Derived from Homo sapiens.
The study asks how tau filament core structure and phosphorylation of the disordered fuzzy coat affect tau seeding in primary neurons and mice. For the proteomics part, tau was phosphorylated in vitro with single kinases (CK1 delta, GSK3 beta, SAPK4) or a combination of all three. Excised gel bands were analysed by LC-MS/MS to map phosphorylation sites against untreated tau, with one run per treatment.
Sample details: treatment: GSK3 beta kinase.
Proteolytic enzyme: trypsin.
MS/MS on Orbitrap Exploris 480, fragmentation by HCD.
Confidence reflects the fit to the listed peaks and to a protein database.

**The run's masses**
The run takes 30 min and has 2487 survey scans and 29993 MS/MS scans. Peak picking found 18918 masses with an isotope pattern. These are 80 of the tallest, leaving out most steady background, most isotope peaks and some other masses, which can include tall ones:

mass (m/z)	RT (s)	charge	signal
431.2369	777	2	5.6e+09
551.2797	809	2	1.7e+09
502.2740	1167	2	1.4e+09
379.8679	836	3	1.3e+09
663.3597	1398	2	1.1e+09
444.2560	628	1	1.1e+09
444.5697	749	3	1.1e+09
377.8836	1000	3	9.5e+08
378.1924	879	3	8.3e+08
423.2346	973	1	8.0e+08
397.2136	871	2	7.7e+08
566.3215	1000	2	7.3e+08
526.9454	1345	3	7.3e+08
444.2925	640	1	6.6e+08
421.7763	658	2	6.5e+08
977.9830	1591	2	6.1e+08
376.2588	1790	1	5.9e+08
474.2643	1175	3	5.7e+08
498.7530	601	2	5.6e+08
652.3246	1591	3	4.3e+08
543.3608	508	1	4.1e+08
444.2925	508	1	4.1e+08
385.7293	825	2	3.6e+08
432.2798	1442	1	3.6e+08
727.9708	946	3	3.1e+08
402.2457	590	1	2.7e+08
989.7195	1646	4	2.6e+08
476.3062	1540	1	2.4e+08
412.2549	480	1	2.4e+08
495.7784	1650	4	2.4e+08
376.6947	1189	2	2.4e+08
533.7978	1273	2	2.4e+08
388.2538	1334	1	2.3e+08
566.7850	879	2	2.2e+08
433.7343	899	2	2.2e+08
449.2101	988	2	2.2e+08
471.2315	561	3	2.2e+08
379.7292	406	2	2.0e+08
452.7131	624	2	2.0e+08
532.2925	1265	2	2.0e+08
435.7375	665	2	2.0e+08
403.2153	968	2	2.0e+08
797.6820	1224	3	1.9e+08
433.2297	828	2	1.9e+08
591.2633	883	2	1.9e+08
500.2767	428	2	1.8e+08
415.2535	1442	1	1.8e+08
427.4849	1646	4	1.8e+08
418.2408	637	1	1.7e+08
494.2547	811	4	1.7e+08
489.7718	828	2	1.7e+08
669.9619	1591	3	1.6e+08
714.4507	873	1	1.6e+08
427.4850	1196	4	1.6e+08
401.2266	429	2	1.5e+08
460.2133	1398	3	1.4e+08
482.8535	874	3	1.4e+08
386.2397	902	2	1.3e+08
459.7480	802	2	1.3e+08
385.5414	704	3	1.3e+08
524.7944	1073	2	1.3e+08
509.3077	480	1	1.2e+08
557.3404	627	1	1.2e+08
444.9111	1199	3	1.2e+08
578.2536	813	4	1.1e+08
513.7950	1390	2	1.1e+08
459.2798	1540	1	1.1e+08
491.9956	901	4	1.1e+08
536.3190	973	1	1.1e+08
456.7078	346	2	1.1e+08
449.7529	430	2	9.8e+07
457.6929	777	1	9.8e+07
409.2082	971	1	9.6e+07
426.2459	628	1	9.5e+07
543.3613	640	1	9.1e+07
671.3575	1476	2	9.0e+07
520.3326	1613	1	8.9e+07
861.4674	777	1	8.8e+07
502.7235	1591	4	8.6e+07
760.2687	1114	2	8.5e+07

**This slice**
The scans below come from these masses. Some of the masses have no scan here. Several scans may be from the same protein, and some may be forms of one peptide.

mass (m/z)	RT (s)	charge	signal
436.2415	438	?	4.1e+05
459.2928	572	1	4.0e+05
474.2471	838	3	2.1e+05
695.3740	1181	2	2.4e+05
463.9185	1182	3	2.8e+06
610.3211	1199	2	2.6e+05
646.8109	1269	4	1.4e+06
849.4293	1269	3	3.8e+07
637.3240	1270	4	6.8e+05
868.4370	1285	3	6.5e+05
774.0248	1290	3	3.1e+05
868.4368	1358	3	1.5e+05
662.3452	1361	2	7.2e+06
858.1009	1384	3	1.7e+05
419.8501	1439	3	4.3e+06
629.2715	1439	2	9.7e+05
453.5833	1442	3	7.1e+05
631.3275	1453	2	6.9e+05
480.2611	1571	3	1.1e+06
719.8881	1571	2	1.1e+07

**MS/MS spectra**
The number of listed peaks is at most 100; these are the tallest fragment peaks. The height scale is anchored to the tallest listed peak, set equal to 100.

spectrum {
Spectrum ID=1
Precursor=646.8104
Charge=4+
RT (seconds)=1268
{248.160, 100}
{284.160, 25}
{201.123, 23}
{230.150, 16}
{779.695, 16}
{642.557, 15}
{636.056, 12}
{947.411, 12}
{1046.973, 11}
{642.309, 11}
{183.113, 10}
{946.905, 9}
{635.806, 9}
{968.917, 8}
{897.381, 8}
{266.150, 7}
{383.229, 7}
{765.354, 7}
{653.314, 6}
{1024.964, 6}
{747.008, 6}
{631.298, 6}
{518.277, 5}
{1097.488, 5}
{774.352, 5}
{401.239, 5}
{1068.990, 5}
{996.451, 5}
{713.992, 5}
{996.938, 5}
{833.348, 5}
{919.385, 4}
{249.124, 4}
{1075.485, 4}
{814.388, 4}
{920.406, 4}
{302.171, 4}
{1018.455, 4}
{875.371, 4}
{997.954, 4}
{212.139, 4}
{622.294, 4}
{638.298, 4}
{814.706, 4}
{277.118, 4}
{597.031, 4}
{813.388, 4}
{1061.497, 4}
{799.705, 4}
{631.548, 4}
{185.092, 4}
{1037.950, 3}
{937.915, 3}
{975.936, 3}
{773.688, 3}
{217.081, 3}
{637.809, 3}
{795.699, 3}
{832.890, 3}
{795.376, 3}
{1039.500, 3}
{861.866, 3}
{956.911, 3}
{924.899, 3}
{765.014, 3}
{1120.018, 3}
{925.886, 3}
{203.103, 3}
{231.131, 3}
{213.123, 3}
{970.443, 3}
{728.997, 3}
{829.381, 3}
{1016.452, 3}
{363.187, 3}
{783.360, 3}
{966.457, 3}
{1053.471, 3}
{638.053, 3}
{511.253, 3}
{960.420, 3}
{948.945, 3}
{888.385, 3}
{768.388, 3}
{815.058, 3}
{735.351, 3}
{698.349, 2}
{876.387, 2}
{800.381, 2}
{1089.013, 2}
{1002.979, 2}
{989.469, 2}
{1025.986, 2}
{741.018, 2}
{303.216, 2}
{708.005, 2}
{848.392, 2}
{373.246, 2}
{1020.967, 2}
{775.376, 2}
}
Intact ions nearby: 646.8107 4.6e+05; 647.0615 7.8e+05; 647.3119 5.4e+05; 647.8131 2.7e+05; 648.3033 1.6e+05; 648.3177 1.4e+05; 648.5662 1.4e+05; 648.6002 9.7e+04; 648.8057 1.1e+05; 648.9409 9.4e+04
Match: VTTVVATPGQGPDRPQEVSYTDTK, carrying a calcium ion in place of two protons (+37.947 Da) at an undetermined site - possible
Source protein: Glycogen synthase kinase-3 beta (GSK3B, P49841), if the peptide is right
Assigned peaks: b2-H2O = 183.11, internal-TT-H2O = 185.09, b2 = 201.12, internal-TT = 203.10, internal-TD = 217.08, y2-H2O = 230.15, y2-NH3 = 231.13, y2 = 248.16, b3-H2O = 284.16, b3 = 302.17, y3 = 363.19, a4 = 373.25, b4-H2O = 383.23, b4 = 401.24, precursor-H2O^4 = 642.31, precursor-NH3^4 = 642.56, y22^3 = 795.38, y9-NH3 = 1053.47

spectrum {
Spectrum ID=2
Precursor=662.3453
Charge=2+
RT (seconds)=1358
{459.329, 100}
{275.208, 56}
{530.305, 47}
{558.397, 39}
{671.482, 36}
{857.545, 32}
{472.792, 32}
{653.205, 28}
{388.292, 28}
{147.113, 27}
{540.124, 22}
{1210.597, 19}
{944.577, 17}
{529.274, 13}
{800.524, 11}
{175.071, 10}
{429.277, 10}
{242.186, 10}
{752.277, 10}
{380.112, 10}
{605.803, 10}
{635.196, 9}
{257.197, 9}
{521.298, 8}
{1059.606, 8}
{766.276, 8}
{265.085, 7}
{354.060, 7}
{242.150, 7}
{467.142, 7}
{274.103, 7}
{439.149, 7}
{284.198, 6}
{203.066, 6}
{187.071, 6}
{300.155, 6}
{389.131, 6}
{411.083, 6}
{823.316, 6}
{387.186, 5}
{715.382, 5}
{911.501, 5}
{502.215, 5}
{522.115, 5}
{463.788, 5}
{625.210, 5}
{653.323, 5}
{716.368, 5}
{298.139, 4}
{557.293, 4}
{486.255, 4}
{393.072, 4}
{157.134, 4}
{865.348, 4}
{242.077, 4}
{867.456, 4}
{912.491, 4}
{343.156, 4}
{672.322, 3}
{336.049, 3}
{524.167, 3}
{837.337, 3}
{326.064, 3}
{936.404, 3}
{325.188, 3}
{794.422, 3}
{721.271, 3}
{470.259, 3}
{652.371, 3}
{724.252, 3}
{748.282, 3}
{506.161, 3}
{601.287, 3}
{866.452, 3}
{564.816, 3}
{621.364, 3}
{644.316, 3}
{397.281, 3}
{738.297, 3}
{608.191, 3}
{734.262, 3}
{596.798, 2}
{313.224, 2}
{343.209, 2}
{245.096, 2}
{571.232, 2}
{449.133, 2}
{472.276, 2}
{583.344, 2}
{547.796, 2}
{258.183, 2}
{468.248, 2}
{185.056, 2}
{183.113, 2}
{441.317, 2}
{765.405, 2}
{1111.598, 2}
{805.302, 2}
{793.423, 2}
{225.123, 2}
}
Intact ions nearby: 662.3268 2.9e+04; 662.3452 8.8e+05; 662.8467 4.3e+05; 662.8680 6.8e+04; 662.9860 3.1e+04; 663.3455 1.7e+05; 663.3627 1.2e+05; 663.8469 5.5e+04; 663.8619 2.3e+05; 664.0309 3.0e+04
Match: LC(+47.98)DSGELVAIKK - probable
Source protein: Glycogen synthase kinase-3 beta (GSK3B, P49841)
Assigned peaks: y1 = 147.11, internal-DS-CO = 175.07, internal-DS-H2O = 185.06, internal-GE = 187.07, internal-DS = 203.07, internal-IK = 242.19, y2-H2O = 257.20, y2-NH3 = 258.18, b2 = 265.09, internal-SGE = 274.10, y2 = 275.21, internal-LVA = 284.20, internal-GEL = 300.16, internal-AIK = 313.22, internal-C(+47.98)DS-H2O = 336.05, internal-C(+47.98)DS = 354.06, b3 = 380.11, internal-SGEL = 387.19, y3 = 388.29, internal-DSGE = 389.13, internal-LVAI = 397.28, internal-C(+47.98)DSG = 411.08, y8^2 = 429.28, a4 = 439.15, y4-H2O = 441.32, b4-H2O = 449.13, y4 = 459.33, y9-H2O^2 = 463.79, b4 = 467.14, y9^2 = 472.79, y10-H2O^2 = 521.30, b5 = 524.17, y10^2 = 530.31, y5 = 558.40, y11-H2O^2 = 596.80, y11^2 = 605.80, a6 = 625.21, b6-H2O = 635.20, b6 = 653.21, y6 = 671.48, b7-H2O = 748.28, y7 = 800.52, y8 = 857.55, b9 = 936.40, y9 = 944.58, y10 = 1059.61, y11 = 1210.60

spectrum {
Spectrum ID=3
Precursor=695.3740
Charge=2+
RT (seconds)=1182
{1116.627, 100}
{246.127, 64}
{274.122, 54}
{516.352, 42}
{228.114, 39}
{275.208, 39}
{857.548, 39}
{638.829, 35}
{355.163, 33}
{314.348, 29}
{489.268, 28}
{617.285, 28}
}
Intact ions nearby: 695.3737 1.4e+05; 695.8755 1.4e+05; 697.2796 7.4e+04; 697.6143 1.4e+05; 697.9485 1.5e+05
Match: LC(+57.02)D(+57.02)SGELVAIKK - unlikely; alternatively LC(+57.02)DSGELVAIK(+57.02)K - unlikely
The doubt is over which residue is modified.
Source protein: Glycogen synthase kinase-3 beta (GSK3B, P49841), if the peptide is right
Assigned peaks (first sequence): a2 = 246.13, b2 = 274.12, y2 = 275.21, y11^2 = 638.83, y8 = 857.55, y10 = 1116.63

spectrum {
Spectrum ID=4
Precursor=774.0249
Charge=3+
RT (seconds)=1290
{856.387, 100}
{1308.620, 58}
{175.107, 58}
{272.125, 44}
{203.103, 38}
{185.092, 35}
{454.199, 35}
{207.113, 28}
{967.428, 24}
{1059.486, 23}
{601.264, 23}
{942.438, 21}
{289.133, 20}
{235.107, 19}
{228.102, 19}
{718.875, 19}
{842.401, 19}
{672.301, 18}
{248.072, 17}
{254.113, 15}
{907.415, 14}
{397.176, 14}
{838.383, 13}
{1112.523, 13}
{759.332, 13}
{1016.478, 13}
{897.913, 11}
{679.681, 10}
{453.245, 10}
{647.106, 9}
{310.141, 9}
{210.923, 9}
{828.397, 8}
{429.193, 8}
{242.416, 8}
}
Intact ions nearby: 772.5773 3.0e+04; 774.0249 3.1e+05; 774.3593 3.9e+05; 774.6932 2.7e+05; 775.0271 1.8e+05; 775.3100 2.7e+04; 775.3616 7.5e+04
Match: TTSFAESC(+57.02)KPVQQPSAFGSM(+31.99)K - probable
Source protein: Glycogen synthase kinase-3 beta (GSK3B, P49841)
Assigned peaks: a2 = 175.11, b2-H2O = 185.09, b2 = 203.10, internal-SF-CO = 207.11, internal-SF = 235.11, internal-SC(+57.02) = 248.07, b3-H2O = 272.13, internal-C(+57.02)K = 289.13, y2 = 310.14, y3 = 397.18, internal-PVQQ = 453.25, y4 = 454.20, y5 = 601.26, y6 = 672.30, y13^2 = 718.88, y7 = 759.33, y8-H2O = 838.38, y15^2 = 842.40, y8 = 856.39, y16-H2O^2 = 897.91, y17^2 = 942.44, y9-NH3 = 967.43, y19^2 = 1059.49, y10 = 1112.52, y12 = 1308.62

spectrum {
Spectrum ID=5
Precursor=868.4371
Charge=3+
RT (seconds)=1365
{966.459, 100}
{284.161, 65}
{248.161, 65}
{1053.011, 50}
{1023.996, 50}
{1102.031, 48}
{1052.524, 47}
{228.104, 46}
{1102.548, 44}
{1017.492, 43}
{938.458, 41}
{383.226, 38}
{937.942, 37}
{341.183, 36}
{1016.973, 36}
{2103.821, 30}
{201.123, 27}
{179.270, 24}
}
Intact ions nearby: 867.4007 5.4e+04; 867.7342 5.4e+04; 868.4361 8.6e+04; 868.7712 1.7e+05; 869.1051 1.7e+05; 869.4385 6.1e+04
Match: VTTVVATPGQGPD(+57.02)RPQEVSYTDTK - unlikely; alternatively VTTVVATPGQGPDRPQEVSYTD(+57.02)TK - unlikely; alternatively VTTVVATPGQGPDRPQE(+57.02)VSYTDTK - unlikely
The doubt is over which residue is modified.
Source protein: Glycogen synthase kinase-3 beta (GSK3B, P49841), if the peptide is right
Assigned peaks (first sequence): b2 = 201.12, y2 = 248.16, b3-H2O = 284.16, b4-H2O = 383.23, y17^2 = 966.46, y18^2 = 1016.97, y20^2 = 1102.03

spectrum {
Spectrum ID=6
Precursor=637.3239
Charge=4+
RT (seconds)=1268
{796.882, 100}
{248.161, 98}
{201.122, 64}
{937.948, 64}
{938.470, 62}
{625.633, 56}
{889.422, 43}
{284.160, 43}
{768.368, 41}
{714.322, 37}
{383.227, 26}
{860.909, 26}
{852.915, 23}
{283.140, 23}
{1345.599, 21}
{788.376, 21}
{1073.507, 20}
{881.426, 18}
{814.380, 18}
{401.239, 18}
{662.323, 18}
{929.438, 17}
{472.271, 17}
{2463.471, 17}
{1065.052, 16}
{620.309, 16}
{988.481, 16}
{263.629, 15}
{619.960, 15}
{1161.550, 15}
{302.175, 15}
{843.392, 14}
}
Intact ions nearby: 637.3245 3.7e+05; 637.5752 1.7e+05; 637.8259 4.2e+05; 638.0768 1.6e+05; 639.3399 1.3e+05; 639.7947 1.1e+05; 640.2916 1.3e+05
Match: VTTVVATPGQGPDRPQEVSYTDTK - confident
Source protein: Glycogen synthase kinase-3 beta (GSK3B, P49841)
Assigned peaks: b2 = 201.12, y2 = 248.16, internal-PGQ = 283.14, b3-H2O = 284.16, b3 = 302.18, b4-H2O = 383.23, b4 = 401.24, y17^3 = 625.63, y11^2 = 662.32, y6 = 714.32, y13^2 = 768.37, y14-NH3^2 = 788.38, y14^2 = 796.88, y15^2 = 860.91, y16^2 = 889.42, y17-NH3^2 = 929.44, y17^2 = 937.95, y18^2 = 988.48, y20^2 = 1073.51

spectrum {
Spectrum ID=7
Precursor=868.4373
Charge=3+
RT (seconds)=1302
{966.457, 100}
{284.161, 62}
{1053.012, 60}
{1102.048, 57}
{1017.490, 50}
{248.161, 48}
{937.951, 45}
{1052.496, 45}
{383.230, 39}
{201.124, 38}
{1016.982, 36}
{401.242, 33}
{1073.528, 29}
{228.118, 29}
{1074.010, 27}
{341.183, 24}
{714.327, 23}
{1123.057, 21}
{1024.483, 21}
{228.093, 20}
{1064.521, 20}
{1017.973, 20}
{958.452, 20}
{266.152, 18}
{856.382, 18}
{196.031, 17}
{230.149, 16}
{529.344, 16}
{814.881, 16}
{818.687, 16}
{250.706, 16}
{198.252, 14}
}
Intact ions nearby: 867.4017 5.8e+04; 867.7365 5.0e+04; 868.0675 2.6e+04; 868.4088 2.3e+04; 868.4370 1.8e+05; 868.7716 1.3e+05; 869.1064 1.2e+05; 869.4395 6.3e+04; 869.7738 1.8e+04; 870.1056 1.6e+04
Match: VTTVVATPGQGPD(+57.02)RPQEVSYTDTK - unlikely; alternatively VTTVVATPGQGPDRPQE(+57.02)VSYTDTK - unlikely
The doubt is over which residue is modified.
Source protein: Glycogen synthase kinase-3 beta (GSK3B, P49841), if the peptide is right
Assigned peaks (first sequence): b2 = 201.12, y2-H2O = 230.15, y2 = 248.16, b3-H2O = 284.16, b4-H2O = 383.23, b4 = 401.24, y6 = 714.33, y17^2 = 966.46, y18^2 = 1016.98, y18^2 13C = 1017.49, y19^2 = 1052.50, y20^2 = 1102.05

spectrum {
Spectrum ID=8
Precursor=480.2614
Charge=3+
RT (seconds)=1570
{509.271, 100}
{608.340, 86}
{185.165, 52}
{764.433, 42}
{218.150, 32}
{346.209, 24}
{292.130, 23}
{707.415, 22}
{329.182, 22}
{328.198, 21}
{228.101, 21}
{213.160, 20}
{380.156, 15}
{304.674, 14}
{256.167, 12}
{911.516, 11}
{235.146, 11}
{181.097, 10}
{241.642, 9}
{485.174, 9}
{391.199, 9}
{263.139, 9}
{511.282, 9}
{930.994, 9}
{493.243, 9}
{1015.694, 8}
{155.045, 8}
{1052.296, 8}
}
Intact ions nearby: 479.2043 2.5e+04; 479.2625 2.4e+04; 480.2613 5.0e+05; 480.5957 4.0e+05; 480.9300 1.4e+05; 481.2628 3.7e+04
Match: VIGNGSFGVVYQAK - confident
Source protein: Glycogen synthase kinase-3 beta (GSK3B, P49841)
Assigned peaks: a2 = 185.17, b2 = 213.16, y2 = 218.15, internal-VY-CO = 235.15, internal-GVV = 256.17, internal-VY = 263.14, internal-YQ = 292.13, y5^2 = 304.67, y3-H2O = 328.20, y3-NH3 = 329.18, y3 = 346.21, internal-VYQ = 391.20, y4 = 509.27, y5 = 608.34, y6 = 707.42, y7 = 764.43

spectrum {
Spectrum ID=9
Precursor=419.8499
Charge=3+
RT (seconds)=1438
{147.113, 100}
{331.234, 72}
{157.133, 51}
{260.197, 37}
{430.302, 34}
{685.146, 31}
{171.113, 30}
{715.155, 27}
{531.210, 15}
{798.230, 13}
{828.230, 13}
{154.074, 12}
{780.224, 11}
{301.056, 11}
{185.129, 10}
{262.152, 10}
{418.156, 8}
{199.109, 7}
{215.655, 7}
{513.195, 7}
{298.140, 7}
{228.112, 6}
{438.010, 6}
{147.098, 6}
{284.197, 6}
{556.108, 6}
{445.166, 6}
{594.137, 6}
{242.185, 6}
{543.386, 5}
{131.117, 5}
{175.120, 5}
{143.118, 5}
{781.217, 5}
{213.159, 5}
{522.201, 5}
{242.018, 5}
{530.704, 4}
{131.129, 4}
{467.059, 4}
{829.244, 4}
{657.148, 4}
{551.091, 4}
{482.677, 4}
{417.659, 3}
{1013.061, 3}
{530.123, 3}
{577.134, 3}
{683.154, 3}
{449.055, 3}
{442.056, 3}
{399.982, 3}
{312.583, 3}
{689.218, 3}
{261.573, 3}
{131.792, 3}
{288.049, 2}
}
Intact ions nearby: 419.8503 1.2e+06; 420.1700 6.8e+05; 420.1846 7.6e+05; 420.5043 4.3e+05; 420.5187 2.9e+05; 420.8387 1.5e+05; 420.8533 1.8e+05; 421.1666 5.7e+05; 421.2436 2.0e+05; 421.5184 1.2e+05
Match: LC(+57.02)DSGELVAIK plus an iron(III) ion in place of three protons (+52.911 Da), site not determined - probable
Source protein: Glycogen synthase kinase-3 beta (GSK3B, P49841)
Assigned peaks: internal-VA-CO = 143.12, y1 = 147.11, internal-AI-CO = 157.13, internal-VA = 171.11, internal-AI = 185.13, internal-LV = 213.16, y4^2 = 215.66, y2-H2O = 242.19, y2 = 260.20, internal-LVA = 284.20, y3 = 331.23, y4 = 430.30, b3 = 442.06, y5 = 543.39, b6 = 715.16

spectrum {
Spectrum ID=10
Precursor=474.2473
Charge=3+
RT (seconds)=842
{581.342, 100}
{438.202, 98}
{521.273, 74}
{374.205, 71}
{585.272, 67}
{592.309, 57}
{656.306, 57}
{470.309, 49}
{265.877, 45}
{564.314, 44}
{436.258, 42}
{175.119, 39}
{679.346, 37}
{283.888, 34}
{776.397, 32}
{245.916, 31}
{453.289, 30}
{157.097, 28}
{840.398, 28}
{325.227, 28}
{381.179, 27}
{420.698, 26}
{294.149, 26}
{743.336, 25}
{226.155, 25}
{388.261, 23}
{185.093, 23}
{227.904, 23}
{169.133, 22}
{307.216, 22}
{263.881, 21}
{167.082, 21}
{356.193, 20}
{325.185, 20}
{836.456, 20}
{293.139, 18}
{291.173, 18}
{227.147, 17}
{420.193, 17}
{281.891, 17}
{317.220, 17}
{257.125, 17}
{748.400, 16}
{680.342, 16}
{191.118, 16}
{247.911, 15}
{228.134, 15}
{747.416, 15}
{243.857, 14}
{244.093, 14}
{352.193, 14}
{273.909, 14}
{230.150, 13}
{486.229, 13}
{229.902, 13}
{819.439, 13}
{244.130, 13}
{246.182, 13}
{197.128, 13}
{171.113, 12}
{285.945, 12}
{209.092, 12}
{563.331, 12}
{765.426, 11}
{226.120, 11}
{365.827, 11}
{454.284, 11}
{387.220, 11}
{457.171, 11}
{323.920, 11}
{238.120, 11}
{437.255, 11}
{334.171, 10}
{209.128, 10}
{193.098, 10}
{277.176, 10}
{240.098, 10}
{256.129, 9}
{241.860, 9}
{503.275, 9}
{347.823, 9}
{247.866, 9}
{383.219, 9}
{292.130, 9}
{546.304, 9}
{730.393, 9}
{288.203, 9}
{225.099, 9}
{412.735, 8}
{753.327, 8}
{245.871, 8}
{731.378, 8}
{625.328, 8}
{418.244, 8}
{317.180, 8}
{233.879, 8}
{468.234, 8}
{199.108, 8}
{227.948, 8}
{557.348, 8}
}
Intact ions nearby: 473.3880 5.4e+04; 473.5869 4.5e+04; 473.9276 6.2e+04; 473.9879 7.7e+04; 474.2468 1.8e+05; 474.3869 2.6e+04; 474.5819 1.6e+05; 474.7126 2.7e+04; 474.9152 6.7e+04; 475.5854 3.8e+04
Match: KPVQQPSAFGSM(+15.99)K - confident
Source protein: Glycogen synthase kinase-3 beta (GSK3B, P49841)
Assigned peaks: internal-PS-CO = 157.10, internal-PS-H2O = 167.08, internal-PV-CO = 169.13, internal-PS = 185.09, internal-PV = 197.13, b2-NH3 = 209.13, internal-QP = 226.12, b2 = 226.16, b4^2 = 227.15, internal-VQ = 228.13, y2-CH4SO = 230.15, internal-PSA-H2O = 238.12, internal-PSA = 256.13, internal-QQ = 257.13, b5^2 = 291.17, internal-FGS = 292.13, y5^2 = 293.14, y2 = 294.15, b3-H2O = 307.22, y3-CH4SO = 317.18, internal-PVQ = 325.19, b3 = 325.23, internal-VQQ = 356.19, b7-H2O^2 = 374.21, y3 = 381.18, b7^2 = 383.22, y4-H2O = 420.19, y8^2 = 420.70, b4-NH3 = 436.26, y4 = 438.20, b4 = 453.29, precursor-H2O^3 = 468.23, y5-CH4SO = 521.27, b5-H2O = 563.33, b5-NH3 = 564.31, b5 = 581.34, y5 = 585.27, y6-CH4SO = 592.31, y6 = 656.31, y7-CH4SO = 679.35, y7 = 743.34, b7-H2O = 747.42, b7-NH3 = 748.40, b7 = 765.43, y8-CH4SO = 776.40, b8-NH3 = 819.44, b8 = 836.46, y8 = 840.40

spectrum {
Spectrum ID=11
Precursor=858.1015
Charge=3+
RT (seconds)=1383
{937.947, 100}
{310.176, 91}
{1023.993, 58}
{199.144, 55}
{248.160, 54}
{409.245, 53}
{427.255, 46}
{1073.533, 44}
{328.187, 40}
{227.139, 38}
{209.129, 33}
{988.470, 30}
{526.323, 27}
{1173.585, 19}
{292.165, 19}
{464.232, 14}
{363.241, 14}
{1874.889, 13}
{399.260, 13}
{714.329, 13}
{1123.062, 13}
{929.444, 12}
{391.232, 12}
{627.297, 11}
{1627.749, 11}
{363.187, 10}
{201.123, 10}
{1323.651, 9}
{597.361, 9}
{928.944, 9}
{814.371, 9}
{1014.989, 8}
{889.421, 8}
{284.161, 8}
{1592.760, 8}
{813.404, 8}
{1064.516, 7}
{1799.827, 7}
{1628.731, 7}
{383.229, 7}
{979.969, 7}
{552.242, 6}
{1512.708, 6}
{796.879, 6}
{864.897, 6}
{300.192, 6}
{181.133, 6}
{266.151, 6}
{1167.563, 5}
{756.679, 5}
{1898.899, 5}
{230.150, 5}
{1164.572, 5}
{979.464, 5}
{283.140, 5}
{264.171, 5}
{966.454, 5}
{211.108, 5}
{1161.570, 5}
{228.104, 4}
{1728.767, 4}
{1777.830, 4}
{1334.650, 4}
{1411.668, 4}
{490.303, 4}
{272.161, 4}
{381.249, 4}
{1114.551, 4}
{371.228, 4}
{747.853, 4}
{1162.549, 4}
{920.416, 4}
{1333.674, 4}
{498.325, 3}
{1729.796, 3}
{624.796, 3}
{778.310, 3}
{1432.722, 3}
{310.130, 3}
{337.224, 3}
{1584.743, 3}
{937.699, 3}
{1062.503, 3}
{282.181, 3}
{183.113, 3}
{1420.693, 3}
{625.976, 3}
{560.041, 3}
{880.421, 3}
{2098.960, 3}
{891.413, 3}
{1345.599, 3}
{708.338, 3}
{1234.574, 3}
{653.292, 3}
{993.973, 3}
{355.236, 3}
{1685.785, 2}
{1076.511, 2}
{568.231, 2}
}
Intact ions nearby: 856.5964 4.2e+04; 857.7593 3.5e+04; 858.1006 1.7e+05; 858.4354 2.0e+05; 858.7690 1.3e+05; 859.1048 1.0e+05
Compared with scan 6, the neutral mass is about 26.02 Da heavier. Shared peaks include scan 6's y2, y6, y14^2, y16^2, y17^2 and y18^2. Moved by the same mass: that scan's b2 to 227.14, b3 to 328.19, b4 to 427.26.
Match: (+26.02)-VTTVVATPGQGPDRPQEVSYTDTK - probable
Source protein: Glycogen synthase kinase-3 beta (GSK3B, P49841)
Assigned peaks: internal-TV-H2O = 183.11, a2 = 199.14, internal-TV = 201.12, b2-H2O = 209.13, b2 = 227.14, y2-H2O = 230.15, y2 = 248.16, internal-VAT = 272.16, internal-PGQ = 283.14, a3 = 300.19, b3-H2O = 310.18, b3 = 328.19, y3 = 363.19, internal-TVVA = 371.23, a4 = 399.26, b4-H2O = 409.25, b4 = 427.26, y4 = 464.23, a5 = 498.33, b5 = 526.32, internal-PGQGPD = 552.24, b6 = 597.36, y5 = 627.30, y6 = 714.33, y14^2 = 796.88, y7 = 813.40, y16-H2O^2 = 880.42, y16^2 = 889.42, y17-H2O^2 = 928.94, y17-H2O^2 13C = 929.44, y17^2 = 937.95, y18-H2O^2 = 979.46, y18-H2O^2 13C = 979.97, y18^2 = 988.47, y19-H2O^2 = 1014.99, y19^2 = 1023.99, y20-H2O^2 = 1064.52, y20^2 = 1073.53, y21-NH3^2 = 1114.55, y21^2 = 1123.06, y22-H2O^2 = 1164.57, y10 = 1167.56, y22^2 = 1173.59, y11 = 1323.65, y14 = 1592.76, y16 = 1777.83, y17 = 1874.89

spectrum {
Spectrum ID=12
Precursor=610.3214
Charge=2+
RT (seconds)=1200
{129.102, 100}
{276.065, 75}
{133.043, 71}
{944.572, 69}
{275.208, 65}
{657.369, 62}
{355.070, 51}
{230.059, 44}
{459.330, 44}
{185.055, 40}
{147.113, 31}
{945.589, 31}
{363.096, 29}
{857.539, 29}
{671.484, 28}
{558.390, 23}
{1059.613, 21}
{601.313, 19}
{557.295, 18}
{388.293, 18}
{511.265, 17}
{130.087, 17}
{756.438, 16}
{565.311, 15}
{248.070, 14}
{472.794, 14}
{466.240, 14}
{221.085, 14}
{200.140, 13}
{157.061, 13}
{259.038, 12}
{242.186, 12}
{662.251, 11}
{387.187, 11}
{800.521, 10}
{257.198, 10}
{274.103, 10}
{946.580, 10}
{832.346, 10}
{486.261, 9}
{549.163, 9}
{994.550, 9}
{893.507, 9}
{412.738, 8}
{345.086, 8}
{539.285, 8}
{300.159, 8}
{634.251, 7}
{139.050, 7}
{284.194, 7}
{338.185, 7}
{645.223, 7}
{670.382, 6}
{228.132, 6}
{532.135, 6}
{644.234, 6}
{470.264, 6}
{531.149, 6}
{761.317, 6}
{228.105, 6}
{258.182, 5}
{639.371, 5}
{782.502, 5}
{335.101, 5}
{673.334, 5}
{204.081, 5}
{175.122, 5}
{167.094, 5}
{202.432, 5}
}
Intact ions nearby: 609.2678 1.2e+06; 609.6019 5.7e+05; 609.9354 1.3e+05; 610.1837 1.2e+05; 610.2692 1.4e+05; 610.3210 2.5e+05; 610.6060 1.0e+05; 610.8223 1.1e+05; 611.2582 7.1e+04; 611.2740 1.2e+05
Against scan 2, this peptide measures about 104.05 Da lighter. Shared peaks include that scan's y4, y5, y6, y7, y8, y9, y9^2 and y10. Shifted by that mass: that scan's b3 to 276.07 (b2 here), b4 to 363.10 (b3 here), b6 to 549.16 (b5 here), b9 to 832.35 (b8 here).
Match: C(+57.02)DSGELVAIKK - confident
Source protein: Glycogen synthase kinase-3 beta (GSK3B, P49841)
Assigned peaks: y1-H2O = 129.10, y1-NH3 = 130.09, a1 = 133.04, y1 = 147.11, internal-IK = 242.19, a2 = 248.07, y2-H2O = 257.20, y2-NH3 = 258.18, internal-SGE = 274.10, y2 = 275.21, b2 = 276.07, a3 = 335.10, b3-H2O = 345.09, b3 = 363.10, internal-SGEL = 387.19, y3 = 388.29, y4 = 459.33, y9^2 = 472.79, b5-H2O = 531.15, b5 = 549.16, y5 = 558.39, precursor-H2O^2 = 601.31, a6 = 634.25, b6-H2O = 644.23, b6 = 662.25, y6 = 671.48, b7 = 761.32, y7-H2O = 782.50, y7 = 800.52, b8 = 832.35, y8 = 857.54, y9 = 944.57, y10 = 1059.61

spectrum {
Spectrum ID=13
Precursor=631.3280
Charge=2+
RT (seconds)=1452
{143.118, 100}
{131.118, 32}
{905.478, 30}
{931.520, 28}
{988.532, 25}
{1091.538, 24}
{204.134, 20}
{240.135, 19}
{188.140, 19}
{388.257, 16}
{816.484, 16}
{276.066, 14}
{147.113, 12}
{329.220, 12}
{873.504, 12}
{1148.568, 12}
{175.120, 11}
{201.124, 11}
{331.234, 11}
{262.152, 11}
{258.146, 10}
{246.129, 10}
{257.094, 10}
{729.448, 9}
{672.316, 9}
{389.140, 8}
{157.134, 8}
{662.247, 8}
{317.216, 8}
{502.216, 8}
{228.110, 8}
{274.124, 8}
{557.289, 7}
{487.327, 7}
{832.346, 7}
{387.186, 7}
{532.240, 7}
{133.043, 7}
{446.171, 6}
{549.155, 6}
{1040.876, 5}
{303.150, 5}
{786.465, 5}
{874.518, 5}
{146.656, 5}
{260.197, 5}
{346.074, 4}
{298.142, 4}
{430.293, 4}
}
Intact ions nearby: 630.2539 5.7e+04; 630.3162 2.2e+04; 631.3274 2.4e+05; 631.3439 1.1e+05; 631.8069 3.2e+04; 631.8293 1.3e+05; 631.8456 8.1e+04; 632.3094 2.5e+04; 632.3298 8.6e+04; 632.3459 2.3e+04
Against scan 9, the neutral mass is about 4.11 Da heavier. The peaks in common include that scan's y1, y2 and y3. Moved by the same mass: scan 9's b3 to 446.17.
Match: LC(+57.02)D(+57.02)SGELVAIK - possible; alternatively LC(+57.02)DSGELVAIK(+57.02) - unlikely
The doubt is over which residue is modified.
Source protein: Glycogen synthase kinase-3 beta (GSK3B, P49841), if the peptide is right
Assigned peaks (first sequence): immonium C(cam) = 133.04, y1 = 147.11, a2 = 246.13, y2 = 260.20, b2 = 274.12, y3 = 331.23, b3 = 446.17, y7 = 729.45, y8 = 816.48, b7 = 832.35, y9 = 988.53, y10 = 1148.57

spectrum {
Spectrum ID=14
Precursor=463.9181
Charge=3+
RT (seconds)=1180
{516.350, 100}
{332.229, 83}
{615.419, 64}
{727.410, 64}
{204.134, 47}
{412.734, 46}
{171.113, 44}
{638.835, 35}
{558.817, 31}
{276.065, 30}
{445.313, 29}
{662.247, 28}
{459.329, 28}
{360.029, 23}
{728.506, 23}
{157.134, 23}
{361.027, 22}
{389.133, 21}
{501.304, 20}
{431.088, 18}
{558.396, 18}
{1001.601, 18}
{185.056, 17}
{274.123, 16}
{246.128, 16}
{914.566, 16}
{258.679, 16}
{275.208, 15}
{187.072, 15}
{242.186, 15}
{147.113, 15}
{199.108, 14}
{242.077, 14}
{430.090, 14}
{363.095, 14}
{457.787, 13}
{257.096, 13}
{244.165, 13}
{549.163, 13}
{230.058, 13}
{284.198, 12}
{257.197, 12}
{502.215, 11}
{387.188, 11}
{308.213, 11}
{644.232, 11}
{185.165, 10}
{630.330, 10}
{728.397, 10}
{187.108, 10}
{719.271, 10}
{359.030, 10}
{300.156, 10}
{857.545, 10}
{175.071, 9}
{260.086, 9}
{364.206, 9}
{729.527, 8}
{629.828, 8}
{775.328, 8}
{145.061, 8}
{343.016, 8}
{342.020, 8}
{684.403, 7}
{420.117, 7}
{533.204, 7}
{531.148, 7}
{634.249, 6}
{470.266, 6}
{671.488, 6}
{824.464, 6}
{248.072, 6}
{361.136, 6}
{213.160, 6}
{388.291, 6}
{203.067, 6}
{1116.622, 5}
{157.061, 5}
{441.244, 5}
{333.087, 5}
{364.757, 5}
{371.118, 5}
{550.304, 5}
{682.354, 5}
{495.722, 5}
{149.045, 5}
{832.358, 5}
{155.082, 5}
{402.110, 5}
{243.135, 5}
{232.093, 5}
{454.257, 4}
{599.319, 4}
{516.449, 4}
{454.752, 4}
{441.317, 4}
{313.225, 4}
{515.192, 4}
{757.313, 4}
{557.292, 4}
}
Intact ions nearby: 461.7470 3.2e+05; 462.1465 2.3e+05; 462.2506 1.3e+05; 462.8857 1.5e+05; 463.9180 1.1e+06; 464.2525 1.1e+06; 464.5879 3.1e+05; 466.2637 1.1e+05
Match: LC(+57.02)DSGELVAIK(+57.02)K - unlikely; alternatively LC(+57.02)DSGELVAIKK(+57.02) - unlikely
The doubt is over which residue is modified.
Source protein: Glycogen synthase kinase-3 beta (GSK3B, P49841), if the peptide is right
Assigned peaks (first sequence): internal-SG = 145.06, y1 = 147.11, internal-VA = 171.11, internal-DS-CO = 175.07, internal-DS-H2O = 185.06, internal-LV-CO = 185.17, internal-GE = 187.07, internal-DS = 203.07, internal-LV = 213.16, internal-DSG-H2O = 242.08, internal-EL = 243.14, a2 = 246.13, internal-C(+57.02)D-CO = 248.07, y4^2 = 258.68, internal-DSG = 260.09, b2 = 274.12, internal-C(+57.02)D = 276.07, internal-LVA = 284.20, internal-GEL = 300.16, y5^2 = 308.21, y2 = 332.23, internal-C(+57.02)DS = 363.10, y6^2 = 364.76, internal-SGEL = 387.19, internal-DSGE = 389.13, internal-C(+57.02)DSG = 420.12, y3 = 445.31, y8^2 = 457.79, y9^2 = 501.30, b5-H2O = 515.19, y4 = 516.35, b5 = 533.20, y10-NH3^2 = 550.30, y10^2 = 558.82, y5 = 615.42, y11-H2O^2 = 629.83, y11-H2O^2 13C = 630.33, a6 = 634.25, y11^2 = 638.84, b6-H2O = 644.23, b6 = 662.25, y6 = 728.51, b7-H2O = 757.31, b7 = 775.33, y7 = 857.55, y8 = 914.57, y9 = 1001.60, y10 = 1116.62

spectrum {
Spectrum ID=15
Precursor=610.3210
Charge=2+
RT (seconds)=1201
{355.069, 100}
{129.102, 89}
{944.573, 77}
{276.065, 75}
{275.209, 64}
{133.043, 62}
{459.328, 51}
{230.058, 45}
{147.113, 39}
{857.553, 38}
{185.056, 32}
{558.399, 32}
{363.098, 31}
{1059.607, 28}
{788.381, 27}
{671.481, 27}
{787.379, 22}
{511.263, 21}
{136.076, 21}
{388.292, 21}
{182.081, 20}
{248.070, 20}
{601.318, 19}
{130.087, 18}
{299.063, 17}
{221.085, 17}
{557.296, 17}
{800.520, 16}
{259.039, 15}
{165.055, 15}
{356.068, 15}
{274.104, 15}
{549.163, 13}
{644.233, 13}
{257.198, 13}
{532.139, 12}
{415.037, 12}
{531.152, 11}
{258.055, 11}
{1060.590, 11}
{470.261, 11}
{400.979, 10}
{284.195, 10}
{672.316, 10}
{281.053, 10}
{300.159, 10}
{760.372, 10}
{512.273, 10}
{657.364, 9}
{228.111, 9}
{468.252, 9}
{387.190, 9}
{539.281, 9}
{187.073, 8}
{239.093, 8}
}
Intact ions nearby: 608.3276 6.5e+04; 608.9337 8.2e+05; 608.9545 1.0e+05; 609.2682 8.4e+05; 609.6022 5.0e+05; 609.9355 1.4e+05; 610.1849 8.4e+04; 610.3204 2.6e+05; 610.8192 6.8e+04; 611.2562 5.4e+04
Same precursor as scan 12 and at about the same time. Shared peaks include scan 12's y3, y4, y5, y6, y7, y8, y9 and y10.
Match: C(+57.02)DSGELVAIKK - confident
Source protein: Glycogen synthase kinase-3 beta (GSK3B, P49841)
Assigned peaks: y1-H2O = 129.10, y1-NH3 = 130.09, a1 = 133.04, y1 = 147.11, internal-GE = 187.07, a2 = 248.07, y2-H2O = 257.20, b2-H2O = 258.06, internal-SGE = 274.10, y2 = 275.21, b2 = 276.07, internal-LVA = 284.20, b3 = 363.10, internal-SGEL = 387.19, y3 = 388.29, y4 = 459.33, b5-H2O = 531.15, b5 = 549.16, y5 = 558.40, precursor-H2O^2 = 601.32, b6-H2O = 644.23, y6 = 671.48, y7 = 800.52, y8 = 857.55, y9 = 944.57, y10 = 1059.61

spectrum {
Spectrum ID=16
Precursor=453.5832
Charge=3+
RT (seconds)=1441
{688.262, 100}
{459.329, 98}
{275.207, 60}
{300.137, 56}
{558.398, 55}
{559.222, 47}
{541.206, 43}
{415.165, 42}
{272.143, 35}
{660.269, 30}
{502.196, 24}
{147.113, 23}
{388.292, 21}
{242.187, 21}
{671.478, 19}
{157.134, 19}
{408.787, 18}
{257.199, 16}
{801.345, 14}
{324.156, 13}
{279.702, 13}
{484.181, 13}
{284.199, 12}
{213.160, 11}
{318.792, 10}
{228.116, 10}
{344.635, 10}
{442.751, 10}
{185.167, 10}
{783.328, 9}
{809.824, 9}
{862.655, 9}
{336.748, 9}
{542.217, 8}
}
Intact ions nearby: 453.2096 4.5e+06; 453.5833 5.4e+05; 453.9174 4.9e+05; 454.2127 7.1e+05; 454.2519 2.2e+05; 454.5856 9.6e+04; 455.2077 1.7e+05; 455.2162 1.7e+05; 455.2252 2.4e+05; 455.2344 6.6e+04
Compared with scan 2, the neutral mass is about 35.05 Da heavier. Recurring here: scan 2's y1, y2, y3, y4, y5 and y6. Moved by the same mass: that scan's b2 to 300.14, b3 to 415.17, b4 to 502.20, b5 to 559.22, b6 to 688.26.
Match: (+26.02)-LC(+57.02)DSGELVAIKK - probable
Source protein: Glycogen synthase kinase-3 beta (GSK3B, P49841)
Assigned peaks: y1 = 147.11, internal-LV-CO = 185.17, internal-LV = 213.16, internal-IK = 242.19, y2-H2O = 257.20, a2 = 272.14, y2 = 275.21, y5^2 = 279.70, internal-LVA = 284.20, b2 = 300.14, y3 = 388.29, b3 = 415.17, y4 = 459.33, b4-H2O = 484.18, b4 = 502.20, b5-H2O = 541.21, y5 = 558.40, b5 = 559.22, a6 = 660.27, y6 = 671.48, b6 = 688.26, b7-H2O = 783.33, b7 = 801.35

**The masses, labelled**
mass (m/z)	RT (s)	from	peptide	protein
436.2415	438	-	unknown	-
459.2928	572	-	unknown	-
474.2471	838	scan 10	KPVQQPSAFGSM(+15.99)K	GSK3B
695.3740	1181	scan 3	LC(+57.02)D(+57.02)SGELVAIKK (only a guess)	GSK3B, if the peptide is right
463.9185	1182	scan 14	LC(+57.02)DSGELVAIK(+57.02)K (only a guess)	GSK3B, if the peptide is right
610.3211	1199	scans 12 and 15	C(+57.02)DSGELVAIKK	GSK3B
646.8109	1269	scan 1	VTTVVATPGQGPDRPQEVSYTDTK, carrying a calcium ion in place of two protons (+37.947 Da) at an undetermined site (only a guess)	GSK3B, if the peptide is right
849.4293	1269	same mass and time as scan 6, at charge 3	VTTVVATPGQGPDRPQEVSYTDTK	GSK3B
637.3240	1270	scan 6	VTTVVATPGQGPDRPQEVSYTDTK	GSK3B
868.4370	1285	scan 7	VTTVVATPGQGPD(+57.02)RPQEVSYTDTK (only a guess)	GSK3B, if the peptide is right
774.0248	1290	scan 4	TTSFAESC(+57.02)KPVQQPSAFGSM(+31.99)K	GSK3B
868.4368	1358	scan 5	VTTVVATPGQGPD(+57.02)RPQEVSYTDTK (only a guess)	GSK3B, if the peptide is right
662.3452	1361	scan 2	LC(+47.98)DSGELVAIKK	GSK3B
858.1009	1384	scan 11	(+26.02)-VTTVVATPGQGPDRPQEVSYTDTK	GSK3B
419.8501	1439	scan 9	LC(+57.02)DSGELVAIK plus an iron(III) ion in place of three protons (+52.911 Da), site not determined	GSK3B
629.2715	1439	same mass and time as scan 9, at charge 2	LC(+57.02)DSGELVAIK, carrying an iron(III) ion in place of three protons (+52.911 Da) at an undetermined site	GSK3B
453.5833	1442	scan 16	(+26.02)-LC(+57.02)DSGELVAIKK	GSK3B
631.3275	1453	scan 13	LC(+57.02)D(+57.02)SGELVAIK (uncertain)	GSK3B, if the peptide is right
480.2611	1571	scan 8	VIGNGSFGVVYQAK	GSK3B
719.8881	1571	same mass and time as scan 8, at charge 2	VIGNGSFGVVYQAK	GSK3B

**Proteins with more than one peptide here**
- Scans 2, 4, 6, 8, 9, 10, 11, 12, 15 and 16: 7 peptides of Glycogen synthase kinase-3 beta (GSK3B, P49841). These scans cover residues 7-27 and 37-86 of its 420 residues. Scans 1, 3, 5, 7, 13 and 14 may belong here too.